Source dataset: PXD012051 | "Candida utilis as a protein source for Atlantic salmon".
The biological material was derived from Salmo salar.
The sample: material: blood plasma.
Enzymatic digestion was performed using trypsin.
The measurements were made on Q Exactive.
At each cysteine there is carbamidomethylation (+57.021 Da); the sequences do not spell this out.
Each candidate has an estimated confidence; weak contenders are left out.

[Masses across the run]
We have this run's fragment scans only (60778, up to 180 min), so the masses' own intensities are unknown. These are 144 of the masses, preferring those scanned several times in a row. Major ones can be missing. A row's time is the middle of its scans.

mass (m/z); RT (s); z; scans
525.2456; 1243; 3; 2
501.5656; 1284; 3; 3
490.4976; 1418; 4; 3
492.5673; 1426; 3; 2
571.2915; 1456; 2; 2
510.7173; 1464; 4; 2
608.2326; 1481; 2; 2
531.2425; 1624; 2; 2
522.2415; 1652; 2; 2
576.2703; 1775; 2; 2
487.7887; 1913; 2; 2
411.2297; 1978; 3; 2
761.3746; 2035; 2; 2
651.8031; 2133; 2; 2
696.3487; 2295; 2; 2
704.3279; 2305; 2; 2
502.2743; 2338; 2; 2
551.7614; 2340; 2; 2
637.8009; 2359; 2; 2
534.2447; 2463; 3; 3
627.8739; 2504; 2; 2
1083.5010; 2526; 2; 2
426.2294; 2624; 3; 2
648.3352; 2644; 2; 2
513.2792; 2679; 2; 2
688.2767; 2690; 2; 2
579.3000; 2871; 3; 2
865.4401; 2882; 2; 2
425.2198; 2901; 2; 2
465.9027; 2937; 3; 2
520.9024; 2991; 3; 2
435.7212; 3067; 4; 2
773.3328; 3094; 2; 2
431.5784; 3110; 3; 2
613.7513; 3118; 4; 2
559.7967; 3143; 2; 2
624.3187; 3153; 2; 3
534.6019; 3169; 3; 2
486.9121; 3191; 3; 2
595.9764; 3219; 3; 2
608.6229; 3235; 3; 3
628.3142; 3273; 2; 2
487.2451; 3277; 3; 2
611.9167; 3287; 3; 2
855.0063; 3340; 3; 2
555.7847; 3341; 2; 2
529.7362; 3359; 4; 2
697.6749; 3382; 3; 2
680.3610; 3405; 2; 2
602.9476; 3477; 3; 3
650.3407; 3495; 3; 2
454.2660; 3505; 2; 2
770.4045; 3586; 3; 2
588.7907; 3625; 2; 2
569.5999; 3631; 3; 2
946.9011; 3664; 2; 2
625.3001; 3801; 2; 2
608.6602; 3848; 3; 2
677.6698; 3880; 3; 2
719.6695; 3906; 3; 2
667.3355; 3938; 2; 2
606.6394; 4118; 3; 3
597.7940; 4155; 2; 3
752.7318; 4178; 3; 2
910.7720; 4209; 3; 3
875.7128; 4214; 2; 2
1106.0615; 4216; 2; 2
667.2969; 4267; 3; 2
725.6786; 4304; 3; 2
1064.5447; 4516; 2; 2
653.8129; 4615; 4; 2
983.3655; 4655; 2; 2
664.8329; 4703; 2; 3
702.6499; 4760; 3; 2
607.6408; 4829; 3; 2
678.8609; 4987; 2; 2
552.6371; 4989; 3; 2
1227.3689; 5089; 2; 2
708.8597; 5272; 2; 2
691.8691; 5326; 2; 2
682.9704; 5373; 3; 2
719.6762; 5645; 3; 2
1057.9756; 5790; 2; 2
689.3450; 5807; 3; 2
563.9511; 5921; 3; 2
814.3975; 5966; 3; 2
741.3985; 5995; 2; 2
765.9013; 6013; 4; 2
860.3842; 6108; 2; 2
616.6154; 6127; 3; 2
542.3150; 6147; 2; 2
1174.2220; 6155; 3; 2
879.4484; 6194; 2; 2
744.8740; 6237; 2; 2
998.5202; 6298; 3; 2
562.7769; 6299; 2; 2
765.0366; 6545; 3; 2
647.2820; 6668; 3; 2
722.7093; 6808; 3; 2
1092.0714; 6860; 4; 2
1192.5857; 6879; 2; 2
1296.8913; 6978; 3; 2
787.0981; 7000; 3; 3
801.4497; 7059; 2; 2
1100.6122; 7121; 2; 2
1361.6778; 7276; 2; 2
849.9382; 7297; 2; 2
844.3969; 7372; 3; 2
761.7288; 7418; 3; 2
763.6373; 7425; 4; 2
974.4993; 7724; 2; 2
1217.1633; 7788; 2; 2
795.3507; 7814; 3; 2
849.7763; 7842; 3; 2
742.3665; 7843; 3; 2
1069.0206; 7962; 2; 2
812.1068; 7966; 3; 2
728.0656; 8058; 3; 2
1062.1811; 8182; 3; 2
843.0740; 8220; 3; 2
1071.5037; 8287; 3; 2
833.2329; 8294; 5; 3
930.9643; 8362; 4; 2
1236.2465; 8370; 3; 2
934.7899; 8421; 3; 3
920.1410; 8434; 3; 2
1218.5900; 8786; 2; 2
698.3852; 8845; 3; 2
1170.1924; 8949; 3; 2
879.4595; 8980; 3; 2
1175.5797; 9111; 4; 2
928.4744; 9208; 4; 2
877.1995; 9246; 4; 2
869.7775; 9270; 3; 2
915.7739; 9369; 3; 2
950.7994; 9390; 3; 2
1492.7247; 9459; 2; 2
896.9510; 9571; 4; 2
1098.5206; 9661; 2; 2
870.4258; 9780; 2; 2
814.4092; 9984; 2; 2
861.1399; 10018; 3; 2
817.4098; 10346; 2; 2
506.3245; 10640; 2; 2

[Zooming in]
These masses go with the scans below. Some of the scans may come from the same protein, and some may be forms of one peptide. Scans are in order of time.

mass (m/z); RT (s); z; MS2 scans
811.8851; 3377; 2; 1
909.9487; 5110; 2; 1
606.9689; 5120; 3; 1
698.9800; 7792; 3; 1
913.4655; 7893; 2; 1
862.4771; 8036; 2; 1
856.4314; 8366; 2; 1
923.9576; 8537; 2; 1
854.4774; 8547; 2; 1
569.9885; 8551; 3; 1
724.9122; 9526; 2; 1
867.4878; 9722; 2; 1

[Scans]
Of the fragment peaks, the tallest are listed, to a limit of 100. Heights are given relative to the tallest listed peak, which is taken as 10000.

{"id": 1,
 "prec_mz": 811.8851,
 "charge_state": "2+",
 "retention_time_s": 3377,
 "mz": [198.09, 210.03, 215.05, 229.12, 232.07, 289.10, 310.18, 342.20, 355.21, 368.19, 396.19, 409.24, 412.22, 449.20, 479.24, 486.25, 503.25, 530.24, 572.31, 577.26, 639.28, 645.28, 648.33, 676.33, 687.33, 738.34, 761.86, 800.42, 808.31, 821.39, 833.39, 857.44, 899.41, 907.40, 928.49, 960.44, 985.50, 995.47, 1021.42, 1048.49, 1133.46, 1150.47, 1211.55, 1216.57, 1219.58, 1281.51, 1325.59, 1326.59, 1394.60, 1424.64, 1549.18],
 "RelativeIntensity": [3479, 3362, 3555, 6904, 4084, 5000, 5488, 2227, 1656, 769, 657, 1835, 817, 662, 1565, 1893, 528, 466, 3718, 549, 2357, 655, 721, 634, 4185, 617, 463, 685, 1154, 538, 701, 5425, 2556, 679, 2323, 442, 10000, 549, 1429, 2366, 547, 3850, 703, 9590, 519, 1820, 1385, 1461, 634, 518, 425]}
Fragment matches:
  355.21 y3 +HAK
  486.25 y4 +M
  833.39 y7 +FAE
  1048.49 y9 +SQ
  1211.55 y10 +Y
  1325.59 y11 +N
  412.22 b4
  645.28 b6-NH3
  1326.59 y11 M+1
Likeliest peptide: TPVNYSQFAEMHAK
Estimated probability: 0.90
Protein: phospholipid-hydroperoxide glutathione peroxidase (gpx4a, A0A1S3MM00)

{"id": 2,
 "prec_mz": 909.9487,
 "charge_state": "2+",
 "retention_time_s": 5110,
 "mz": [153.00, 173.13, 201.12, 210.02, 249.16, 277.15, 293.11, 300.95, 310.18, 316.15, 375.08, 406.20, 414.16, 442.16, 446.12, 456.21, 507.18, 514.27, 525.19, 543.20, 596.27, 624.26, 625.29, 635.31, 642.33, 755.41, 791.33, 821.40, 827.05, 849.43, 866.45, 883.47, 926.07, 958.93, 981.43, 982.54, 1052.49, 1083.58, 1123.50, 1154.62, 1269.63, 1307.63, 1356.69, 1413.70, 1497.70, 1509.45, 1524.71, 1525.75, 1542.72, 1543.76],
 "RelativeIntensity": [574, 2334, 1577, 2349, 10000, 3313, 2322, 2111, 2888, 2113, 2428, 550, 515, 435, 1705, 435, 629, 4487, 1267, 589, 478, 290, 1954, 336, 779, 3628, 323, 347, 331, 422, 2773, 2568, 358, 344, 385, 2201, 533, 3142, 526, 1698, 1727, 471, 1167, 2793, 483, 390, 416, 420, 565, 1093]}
Fragment matches:
  310.18 y2 +YK
  514.27 y4 +GF
  642.33 y5 +Q
  755.41 y6 +L
  883.47 y7 +Q
  982.54 y8 +V
  1083.58 y9 +T
  1154.62 y10 +A
  1269.63 y11 +D
  1356.69 y12 +S
  1413.70 y13 +G
  1542.72 y14 +E
  277.15 b2 +IY
  406.20 b3 +E
  625.29 y5-NH3
  866.45 y7-NH3
  1524.71 y14-H2O
  249.16 a2
  173.13 internal-TV-CO
  201.12 internal-TV
  293.11 internal-YE
Likeliest peptide: IYEGSDATVQLQGFYK
Estimated probability: 0.99
Protein: Inter-alpha-trypsin inhibitor heavy chain H3 (LOC106565822, A0A1S3LD30)

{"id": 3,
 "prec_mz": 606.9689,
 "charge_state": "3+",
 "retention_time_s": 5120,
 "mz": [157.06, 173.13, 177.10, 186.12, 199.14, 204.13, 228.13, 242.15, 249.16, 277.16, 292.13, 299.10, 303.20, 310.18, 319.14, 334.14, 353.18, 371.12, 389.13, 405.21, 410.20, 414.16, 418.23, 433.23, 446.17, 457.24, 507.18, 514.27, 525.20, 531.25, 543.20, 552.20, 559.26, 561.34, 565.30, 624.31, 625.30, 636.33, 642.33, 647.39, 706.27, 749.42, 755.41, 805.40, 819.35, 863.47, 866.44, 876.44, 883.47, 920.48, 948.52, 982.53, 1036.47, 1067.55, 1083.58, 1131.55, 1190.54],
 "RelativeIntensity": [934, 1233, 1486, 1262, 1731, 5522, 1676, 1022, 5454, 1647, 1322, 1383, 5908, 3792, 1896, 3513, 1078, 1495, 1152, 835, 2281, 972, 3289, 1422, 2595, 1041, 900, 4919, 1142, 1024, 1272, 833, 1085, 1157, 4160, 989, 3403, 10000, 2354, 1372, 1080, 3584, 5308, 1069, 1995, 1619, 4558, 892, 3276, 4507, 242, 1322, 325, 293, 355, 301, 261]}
Same neutral mass as scan 2, at another charge and at about the same time. Recurring here: that scan's b2, y2, y4, y5, y6, y7, y8 and y9.
Fragment matches:
  310.18 y2 +YK
  457.24 y3 +F
  514.27 y4 +G
  642.33 y5 +Q
  755.41 y6 +L
  883.47 y7 +Q
  982.53 y8 +V
  1083.58 y9 +T
  277.16 b2 +IY
  625.30 y5-NH3
  866.44 y7-NH3
  819.35 b8-H2O
  249.16 a2
  389.13 internal-EGSD
Likeliest peptide: IYEGSDATVQLQGFYK
Estimated probability: 0.99
Protein: Inter-alpha-trypsin inhibitor heavy chain H3 (LOC106565822, A0A1S3LD30)
Likely also present: SGFGNIAFDVGK, 2+, precursor 606.31. Ions: y2 204.13, b3 292.13, y3 303.20, y4 418.23, y5 565.30, y6 636.33, y7 749.42, y8 863.47, y9 920.48, y10 1067.55

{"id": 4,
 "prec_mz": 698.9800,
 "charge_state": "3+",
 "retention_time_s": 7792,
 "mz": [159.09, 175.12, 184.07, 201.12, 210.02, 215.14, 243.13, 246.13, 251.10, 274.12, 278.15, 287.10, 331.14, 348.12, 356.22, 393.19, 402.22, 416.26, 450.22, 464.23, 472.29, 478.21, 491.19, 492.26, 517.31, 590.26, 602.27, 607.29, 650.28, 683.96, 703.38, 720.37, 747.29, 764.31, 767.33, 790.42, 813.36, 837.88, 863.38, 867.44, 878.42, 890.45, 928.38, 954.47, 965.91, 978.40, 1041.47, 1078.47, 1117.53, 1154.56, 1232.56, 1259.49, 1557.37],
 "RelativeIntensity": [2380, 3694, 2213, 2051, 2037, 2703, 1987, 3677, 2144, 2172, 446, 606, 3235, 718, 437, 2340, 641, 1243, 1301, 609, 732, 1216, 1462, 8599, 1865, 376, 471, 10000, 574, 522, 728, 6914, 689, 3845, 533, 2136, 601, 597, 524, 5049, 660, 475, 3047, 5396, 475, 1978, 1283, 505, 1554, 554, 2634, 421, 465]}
Fragment matches:
  175.12 y1 +R
  393.19 y3 +MS
  492.26 y4 +V
  607.29 y5 +D
  720.37 y6 +L
  867.44 y7 +F
  954.47 y8 +S
  1117.53 y9 +Y
  1232.56 y10 +D
  274.12 b2 +CL
  331.14 b3 +G
  478.21 b4 +F
  764.31 b7 +GND
  863.38 b8 +V
  978.40 b9 +D
  590.26 y5-NH3
  246.13 a2
  450.22 a4
  251.10 internal-YS
  287.10 internal-GND
Likeliest peptide: CLGFGNDVDYSFLDVMSR
Estimated probability: 0.99
Protein: Inter-alpha-trypsin inhibitor heavy chain H3 (LOC106565822, A0A1S3LD30)

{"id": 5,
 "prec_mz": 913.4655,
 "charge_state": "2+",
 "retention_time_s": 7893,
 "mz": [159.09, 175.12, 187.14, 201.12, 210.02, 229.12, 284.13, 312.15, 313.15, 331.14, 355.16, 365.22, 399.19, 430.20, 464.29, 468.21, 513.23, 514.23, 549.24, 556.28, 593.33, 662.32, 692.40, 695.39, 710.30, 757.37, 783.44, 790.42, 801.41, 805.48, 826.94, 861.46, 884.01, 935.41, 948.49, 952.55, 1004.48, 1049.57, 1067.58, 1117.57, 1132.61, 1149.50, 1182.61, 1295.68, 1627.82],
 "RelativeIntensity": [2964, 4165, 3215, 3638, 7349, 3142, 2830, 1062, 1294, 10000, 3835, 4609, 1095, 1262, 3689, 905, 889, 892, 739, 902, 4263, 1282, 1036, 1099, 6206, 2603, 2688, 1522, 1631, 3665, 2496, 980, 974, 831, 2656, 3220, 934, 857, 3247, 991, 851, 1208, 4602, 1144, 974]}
Fragment matches:
  365.22 y3 +FAK
  464.29 y4 +V
  593.33 y5 +E
  692.40 y6 +V
  805.48 y7 +L
  952.55 y8 +F
  1067.58 y9 +N[Deamidated]
  1182.61 y10 +D
  1295.68 y11 +L
  201.12 y2-NH3
  1049.57 y9-H2O
  312.15 b3-H2O
  513.23 b5-H2O
  187.14 a2
Likeliest peptide: LTDNSLDN[Deamidated]FLVEVFAK
Estimated probability: 0.98
Protein: Inter-alpha-trypsin inhibitor heavy chain H3 (LOC106565822, A0A1S3LD30)

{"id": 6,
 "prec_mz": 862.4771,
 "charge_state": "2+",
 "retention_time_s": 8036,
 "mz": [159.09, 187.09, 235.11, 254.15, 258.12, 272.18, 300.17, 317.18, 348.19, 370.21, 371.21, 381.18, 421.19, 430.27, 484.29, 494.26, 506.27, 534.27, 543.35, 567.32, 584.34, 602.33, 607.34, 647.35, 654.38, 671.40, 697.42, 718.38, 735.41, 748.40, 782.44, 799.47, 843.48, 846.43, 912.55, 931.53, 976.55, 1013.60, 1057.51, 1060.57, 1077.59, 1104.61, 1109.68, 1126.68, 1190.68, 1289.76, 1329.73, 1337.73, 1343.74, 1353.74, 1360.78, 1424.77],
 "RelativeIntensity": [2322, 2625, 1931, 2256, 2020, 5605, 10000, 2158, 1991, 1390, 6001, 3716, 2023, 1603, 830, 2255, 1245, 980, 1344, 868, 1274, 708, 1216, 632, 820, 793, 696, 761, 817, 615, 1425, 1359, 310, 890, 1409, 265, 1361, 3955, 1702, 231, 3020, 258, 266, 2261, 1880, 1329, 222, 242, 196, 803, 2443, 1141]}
Fragment matches:
  381.18 y3 +SM[Oxidation]K
  494.26 y4 +L
  607.34 y5 +L
  735.41 y6 +Q
  976.55 y8 +IQ
  1077.59 y9 +T
  1190.68 y10 +L
  1353.74 y11 +Y
  1424.77 y12 +A
  300.17 b2 +LW
  371.21 b3 +A
  534.27 b4 +Y
  647.35 b5 +L
  748.40 b6 +T
  317.18 y3-CH4SO
  430.27 y4-CH4SO
  543.35 y5-CH4SO
  671.40 y6-CH4SO
  718.38 y6-NH3
  799.47 y7-CH4SO
  846.43 y7-NH3
  912.55 y8-CH4SO
  1013.60 y9-CH4SO
  1060.57 y9-NH3
  1126.68 y10-CH4SO
  1360.78 y12-CH4SO
  843.48 b7-H2O
  272.18 a2
  506.27 a4
  235.11 internal-AY
  258.12 internal-WA
  348.19 internal-AYL
  370.21 internal-IQQ
  421.19 internal-WAY
  159.09 imm W
Likeliest peptide: LWAYLTIQQLLSM[Oxidation]K
Estimated probability: 0.99
Protein: Inter-alpha-trypsin inhibitor heavy chain H3 (LOC106565822, A0A1S3LD30)

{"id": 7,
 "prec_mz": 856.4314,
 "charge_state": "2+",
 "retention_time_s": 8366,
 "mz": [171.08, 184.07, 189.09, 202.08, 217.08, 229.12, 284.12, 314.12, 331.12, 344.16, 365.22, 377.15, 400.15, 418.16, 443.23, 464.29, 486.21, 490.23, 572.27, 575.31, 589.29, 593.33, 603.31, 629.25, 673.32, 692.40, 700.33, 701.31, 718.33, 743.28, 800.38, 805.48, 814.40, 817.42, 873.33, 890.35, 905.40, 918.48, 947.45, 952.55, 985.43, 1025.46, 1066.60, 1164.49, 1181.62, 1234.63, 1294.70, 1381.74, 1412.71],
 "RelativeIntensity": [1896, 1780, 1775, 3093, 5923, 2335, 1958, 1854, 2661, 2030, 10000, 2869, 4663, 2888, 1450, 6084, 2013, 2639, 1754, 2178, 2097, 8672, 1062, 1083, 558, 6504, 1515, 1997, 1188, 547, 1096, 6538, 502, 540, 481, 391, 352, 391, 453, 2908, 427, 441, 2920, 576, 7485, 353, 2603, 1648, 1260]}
Against scan 5, the neutral mass is about 114.07 Da lighter. Shared peaks include scan 5's y3, y4, y5, y6, y7 and y8. Shifted by that mass: that scan's y11 to 1181.62 (y10 here).
Fragment matches:
  365.22 y3 +FAK
  464.29 y4 +V
  593.33 y5 +E
  692.40 y6 +V
  805.48 y7 +L
  952.55 y8 +F
  1066.60 y9 +N
  1181.62 y10 +D
  1294.70 y11 +L
  1381.74 y12 +S
  217.08 b2 +TD
  331.12 b3 +N
  418.16 b4 +S
  575.31 y5-H2O
  400.15 b4-H2O
  629.25 b6-NH3
  743.28 b7-NH3
  890.35 b8-NH3
  189.09 a2
  184.07 internal-NS-H2O
  202.08 internal-NS
  229.12 internal-LD
  377.15 internal-DNF
  490.23 internal-LDNF
Likeliest peptide: TDNSLDNFLVEVFAK
Estimated probability: 0.99
Protein: Inter-alpha-trypsin inhibitor heavy chain H3 (LOC106565822, A0A1S3LD30)

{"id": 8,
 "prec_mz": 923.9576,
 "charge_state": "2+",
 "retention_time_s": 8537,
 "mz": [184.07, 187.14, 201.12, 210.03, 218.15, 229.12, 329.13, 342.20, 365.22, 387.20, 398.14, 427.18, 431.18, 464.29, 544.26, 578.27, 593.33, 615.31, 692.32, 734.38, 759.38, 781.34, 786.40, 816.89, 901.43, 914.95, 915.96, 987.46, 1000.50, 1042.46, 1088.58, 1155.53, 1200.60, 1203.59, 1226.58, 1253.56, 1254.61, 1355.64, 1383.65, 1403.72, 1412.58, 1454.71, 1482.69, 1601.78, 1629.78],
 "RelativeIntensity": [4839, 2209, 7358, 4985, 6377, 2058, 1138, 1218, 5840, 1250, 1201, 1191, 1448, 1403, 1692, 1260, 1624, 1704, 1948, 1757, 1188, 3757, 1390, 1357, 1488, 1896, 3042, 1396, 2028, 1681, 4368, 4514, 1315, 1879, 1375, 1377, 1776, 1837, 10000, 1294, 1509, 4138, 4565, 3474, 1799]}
Relative to scan 5, this peptide measures about 20.98 Da heavier. Shared peaks include scan 5's y3, y4 and y5. Moved by the same mass: scan 5's y10 to 1203.59.
Fragment matches:
  218.15 y2 +AK
  365.22 y3 +F
  464.29 y4 +V
  593.33 y5 +E
  1203.59 y10
  1403.72 y12 +SL
  759.38 y13 2+ +N
  816.89 y14 2+ +D
  781.34 b7
  1042.46 b9 +NF
  1155.53 b10 +L
  1254.61 b11 +V
  1383.65 b12 +E
  1482.69 b13 +V
  1629.78 b14 +F
  201.12 y2-NH3
  427.18 b4-NH3
  187.14 a2
  1355.64 a12
  1454.71 a13
  1601.78 a14
  914.95 p-H2O 2+
  229.12 internal-VE
  342.20 internal-LVE
Likeliest peptide: LTDNSLDNFLVEVFAK + a sodium ion in place of a proton (+21.982 Da) (site open)
Estimated probability: 0.90
Protein: Inter-alpha-trypsin inhibitor heavy chain H3 (LOC106565822, A0A1S3LD30)

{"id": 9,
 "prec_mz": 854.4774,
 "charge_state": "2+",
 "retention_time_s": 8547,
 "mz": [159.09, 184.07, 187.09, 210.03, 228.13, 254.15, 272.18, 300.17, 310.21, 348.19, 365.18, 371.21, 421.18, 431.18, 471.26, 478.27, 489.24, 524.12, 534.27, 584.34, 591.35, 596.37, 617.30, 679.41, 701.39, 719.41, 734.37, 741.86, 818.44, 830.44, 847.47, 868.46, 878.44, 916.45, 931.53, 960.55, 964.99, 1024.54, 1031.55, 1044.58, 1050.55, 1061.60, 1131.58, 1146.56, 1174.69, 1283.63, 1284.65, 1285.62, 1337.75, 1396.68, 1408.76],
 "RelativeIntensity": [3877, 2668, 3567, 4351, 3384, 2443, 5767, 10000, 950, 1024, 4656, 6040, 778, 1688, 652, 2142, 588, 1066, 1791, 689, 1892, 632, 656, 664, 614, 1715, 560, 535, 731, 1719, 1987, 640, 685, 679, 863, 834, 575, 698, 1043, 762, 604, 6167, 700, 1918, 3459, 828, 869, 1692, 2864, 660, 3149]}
Against scan 6, this peptide measures about 16.00 Da lighter. Recurring here: scan 6's b2, b3 and b4. Moved by the same mass: that scan's y3 to 365.18, y4 to 478.27, y5 to 591.35, y6 to 719.41, y8 to 960.55.
Fragment matches:
  365.18 y3 +SMK
  478.27 y4 +L
  591.35 y5 +L
  719.41 y6 +Q
  847.47 y7 +Q
  960.55 y8 +I
  1061.60 y9 +T
  1174.69 y10 +L
  1337.75 y11 +Y
  1408.76 y12 +A
  300.17 b2 +LW
  371.21 b3 +A
  534.27 b4 +Y
  701.39 y6-H2O
  830.44 y7-NH3
  1044.58 y9-NH3
  272.18 a2
  348.19 internal-AYL
  421.18 internal-WAY
  471.26 internal-TIQQ
  159.09 imm W
Likeliest peptide: LWAYLTIQQLLSMK
Estimated probability: 0.99
Protein: Inter-alpha-trypsin inhibitor heavy chain H3 (LOC106565822, A0A1S3LD30)

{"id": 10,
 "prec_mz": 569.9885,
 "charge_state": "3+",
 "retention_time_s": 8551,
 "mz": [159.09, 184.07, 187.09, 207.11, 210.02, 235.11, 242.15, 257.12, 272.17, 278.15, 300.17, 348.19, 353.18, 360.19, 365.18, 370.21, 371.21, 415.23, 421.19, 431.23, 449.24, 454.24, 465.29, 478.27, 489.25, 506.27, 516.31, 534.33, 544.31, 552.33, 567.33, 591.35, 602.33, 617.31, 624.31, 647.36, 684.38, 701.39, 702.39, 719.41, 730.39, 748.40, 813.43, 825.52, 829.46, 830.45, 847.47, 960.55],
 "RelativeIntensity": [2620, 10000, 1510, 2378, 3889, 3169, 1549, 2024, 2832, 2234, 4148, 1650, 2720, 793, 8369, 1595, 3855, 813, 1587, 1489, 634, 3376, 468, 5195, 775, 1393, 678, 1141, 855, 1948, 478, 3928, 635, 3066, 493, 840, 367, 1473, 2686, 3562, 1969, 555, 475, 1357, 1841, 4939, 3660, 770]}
The same neutral mass as scan 9, in a different charge state and at about the same time. The peaks in common include scan 9's b2, b3, y3, y4, y5, y6, y7 and y8.
Fragment matches:
  278.15 y2 +MK
  365.18 y3 +S
  478.27 y4 +L
  591.35 y5 +L
  719.41 y6 +Q
  847.47 y7 +Q
  960.55 y8 +I
  300.17 b2 +LW
  371.21 b3 +A
  647.36 b5 +YL
  748.40 b6 +T
  701.39 y6-H2O
  702.39 y6-NH3
  829.46 y7-H2O
  830.45 y7-NH3
  415.23 y7-H2O 2+
  730.39 b6-H2O
  272.17 a2
  207.11 internal-AY-CO
  235.11 internal-AY
  242.15 internal-IQ
  257.12 internal-QQ
  348.19 internal-AYL
  370.21 internal-IQQ
  421.19 internal-WAY
  449.24 internal-AYLT
  159.09 imm W
Likeliest peptide: LWAYLTIQQLLSMK
Estimated probability: 0.99
Protein: Inter-alpha-trypsin inhibitor heavy chain H3 (LOC106565822, A0A1S3LD30)

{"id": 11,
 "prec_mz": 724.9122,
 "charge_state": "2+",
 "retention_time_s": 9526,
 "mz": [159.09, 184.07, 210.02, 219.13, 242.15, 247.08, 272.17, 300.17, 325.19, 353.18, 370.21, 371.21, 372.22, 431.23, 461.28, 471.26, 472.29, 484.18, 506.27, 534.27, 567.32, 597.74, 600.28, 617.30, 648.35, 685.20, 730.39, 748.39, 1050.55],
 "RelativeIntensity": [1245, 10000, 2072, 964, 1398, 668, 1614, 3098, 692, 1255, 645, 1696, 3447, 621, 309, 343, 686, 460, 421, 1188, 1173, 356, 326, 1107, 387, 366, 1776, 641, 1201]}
Against scan 9, this peptide measures about 259.13 Da lighter. The peaks in common include that scan's b2, b3 and b4. Shifted by that mass: that scan's y4 to 219.13 (y2 here).
Fragment matches:
  219.13 y2 +LS
  300.17 b2 +LW
  371.21 b3 +A
  534.27 b4 +Y
  748.39 b6 +LT
  730.39 b6-H2O
  272.17 a2
  506.27 a4
  370.21 internal-IQQ
  471.26 internal-TIQQ
  159.09 imm W
Likeliest peptide: LWAYLTIQQLLS
Estimated probability: 0.85
Protein: Inter-alpha-trypsin inhibitor heavy chain H3 (LOC106565822, A0A1S3LD30)

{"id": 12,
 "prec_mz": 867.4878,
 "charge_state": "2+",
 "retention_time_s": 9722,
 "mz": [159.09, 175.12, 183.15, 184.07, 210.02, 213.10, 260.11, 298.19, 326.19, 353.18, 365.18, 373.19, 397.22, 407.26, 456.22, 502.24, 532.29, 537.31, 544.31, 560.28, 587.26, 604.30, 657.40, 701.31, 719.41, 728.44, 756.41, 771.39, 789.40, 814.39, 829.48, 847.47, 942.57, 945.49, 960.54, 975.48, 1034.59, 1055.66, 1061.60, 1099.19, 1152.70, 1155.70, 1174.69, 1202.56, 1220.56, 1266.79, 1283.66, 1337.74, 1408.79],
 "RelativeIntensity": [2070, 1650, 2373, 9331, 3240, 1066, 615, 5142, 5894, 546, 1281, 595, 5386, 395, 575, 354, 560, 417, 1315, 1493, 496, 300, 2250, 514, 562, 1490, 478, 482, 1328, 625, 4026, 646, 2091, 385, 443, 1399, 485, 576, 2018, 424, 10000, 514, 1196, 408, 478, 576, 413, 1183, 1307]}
Against scan 10, this peptide measures about 26.02 Da heavier. Recurring here: that scan's y3, y6, y7 and y8. Shifted by that mass: that scan's b2 to 326.19, b3 to 397.22.
Fragment matches:
  365.18 y3 +SMK
  719.41 y6 +QLL
  847.47 y7 +Q
  960.54 y8 +I
  1061.60 y9 +T
  1174.69 y10 +L
  1337.74 y11 +Y
  1408.79 y12 +A
  326.19 b2 +[Delta:H(2)C(2)]-LW
  397.22 b3 +A
  560.28 b4 +Y
  756.41 b6-H2O
  298.19 a2
  532.29 a4
  159.09 imm W
Likeliest peptide: [Delta:H(2)C(2)]-LWAYLTIQQLLSMK
Estimated probability: 0.85
Protein: Inter-alpha-trypsin inhibitor heavy chain H3 (LOC106565822, A0A1S3LD30)

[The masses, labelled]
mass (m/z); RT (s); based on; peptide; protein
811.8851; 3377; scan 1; TPVNYSQFAEMHAK; gpx4a
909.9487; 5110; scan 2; IYEGSDATVQLQGFYK; Inter-alpha-trypsin inhibitor heavy chain H3 (A0A1S3LD30)
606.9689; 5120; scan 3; IYEGSDATVQLQGFYK; Inter-alpha-trypsin inhibitor heavy chain H3 (A0A1S3LD30)
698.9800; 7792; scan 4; CLGFGNDVDYSFLDVMSR; Inter-alpha-trypsin inhibitor heavy chain H3 (A0A1S3LD30)
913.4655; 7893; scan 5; LTDNSLDN[Deamidated]FLVEVFAK; Inter-alpha-trypsin inhibitor heavy chain H3 (A0A1S3LD30)
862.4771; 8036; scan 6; LWAYLTIQQLLSM[Oxidation]K; Inter-alpha-trypsin inhibitor heavy chain H3 (A0A1S3LD30)
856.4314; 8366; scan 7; TDNSLDNFLVEVFAK; Inter-alpha-trypsin inhibitor heavy chain H3 (A0A1S3LD30)
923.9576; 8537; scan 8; LTDNSLDNFLVEVFAK with a sodium ion in place of a proton (+21.982 Da) (unlocalised); Inter-alpha-trypsin inhibitor heavy chain H3 (A0A1S3LD30)
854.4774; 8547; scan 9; LWAYLTIQQLLSMK; Inter-alpha-trypsin inhibitor heavy chain H3 (A0A1S3LD30)
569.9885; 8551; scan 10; LWAYLTIQQLLSMK; Inter-alpha-trypsin inhibitor heavy chain H3 (A0A1S3LD30)
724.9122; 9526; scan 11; LWAYLTIQQLLS; Inter-alpha-trypsin inhibitor heavy chain H3 (A0A1S3LD30)
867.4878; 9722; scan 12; [Delta:H(2)C(2)]-LWAYLTIQQLLSMK; Inter-alpha-trypsin inhibitor heavy chain H3 (A0A1S3LD30)

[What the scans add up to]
- Scans 2, 3, 4, 5, 6, 7, 8, 9, 10, 11 and 12: 6 peptides of Inter-alpha-trypsin inhibitor heavy chain H3 (LOC106565822, A0A1S3LD30). These scans cover residues 434-451, 460-475, 517-532 and 567-580 of its 909 residues.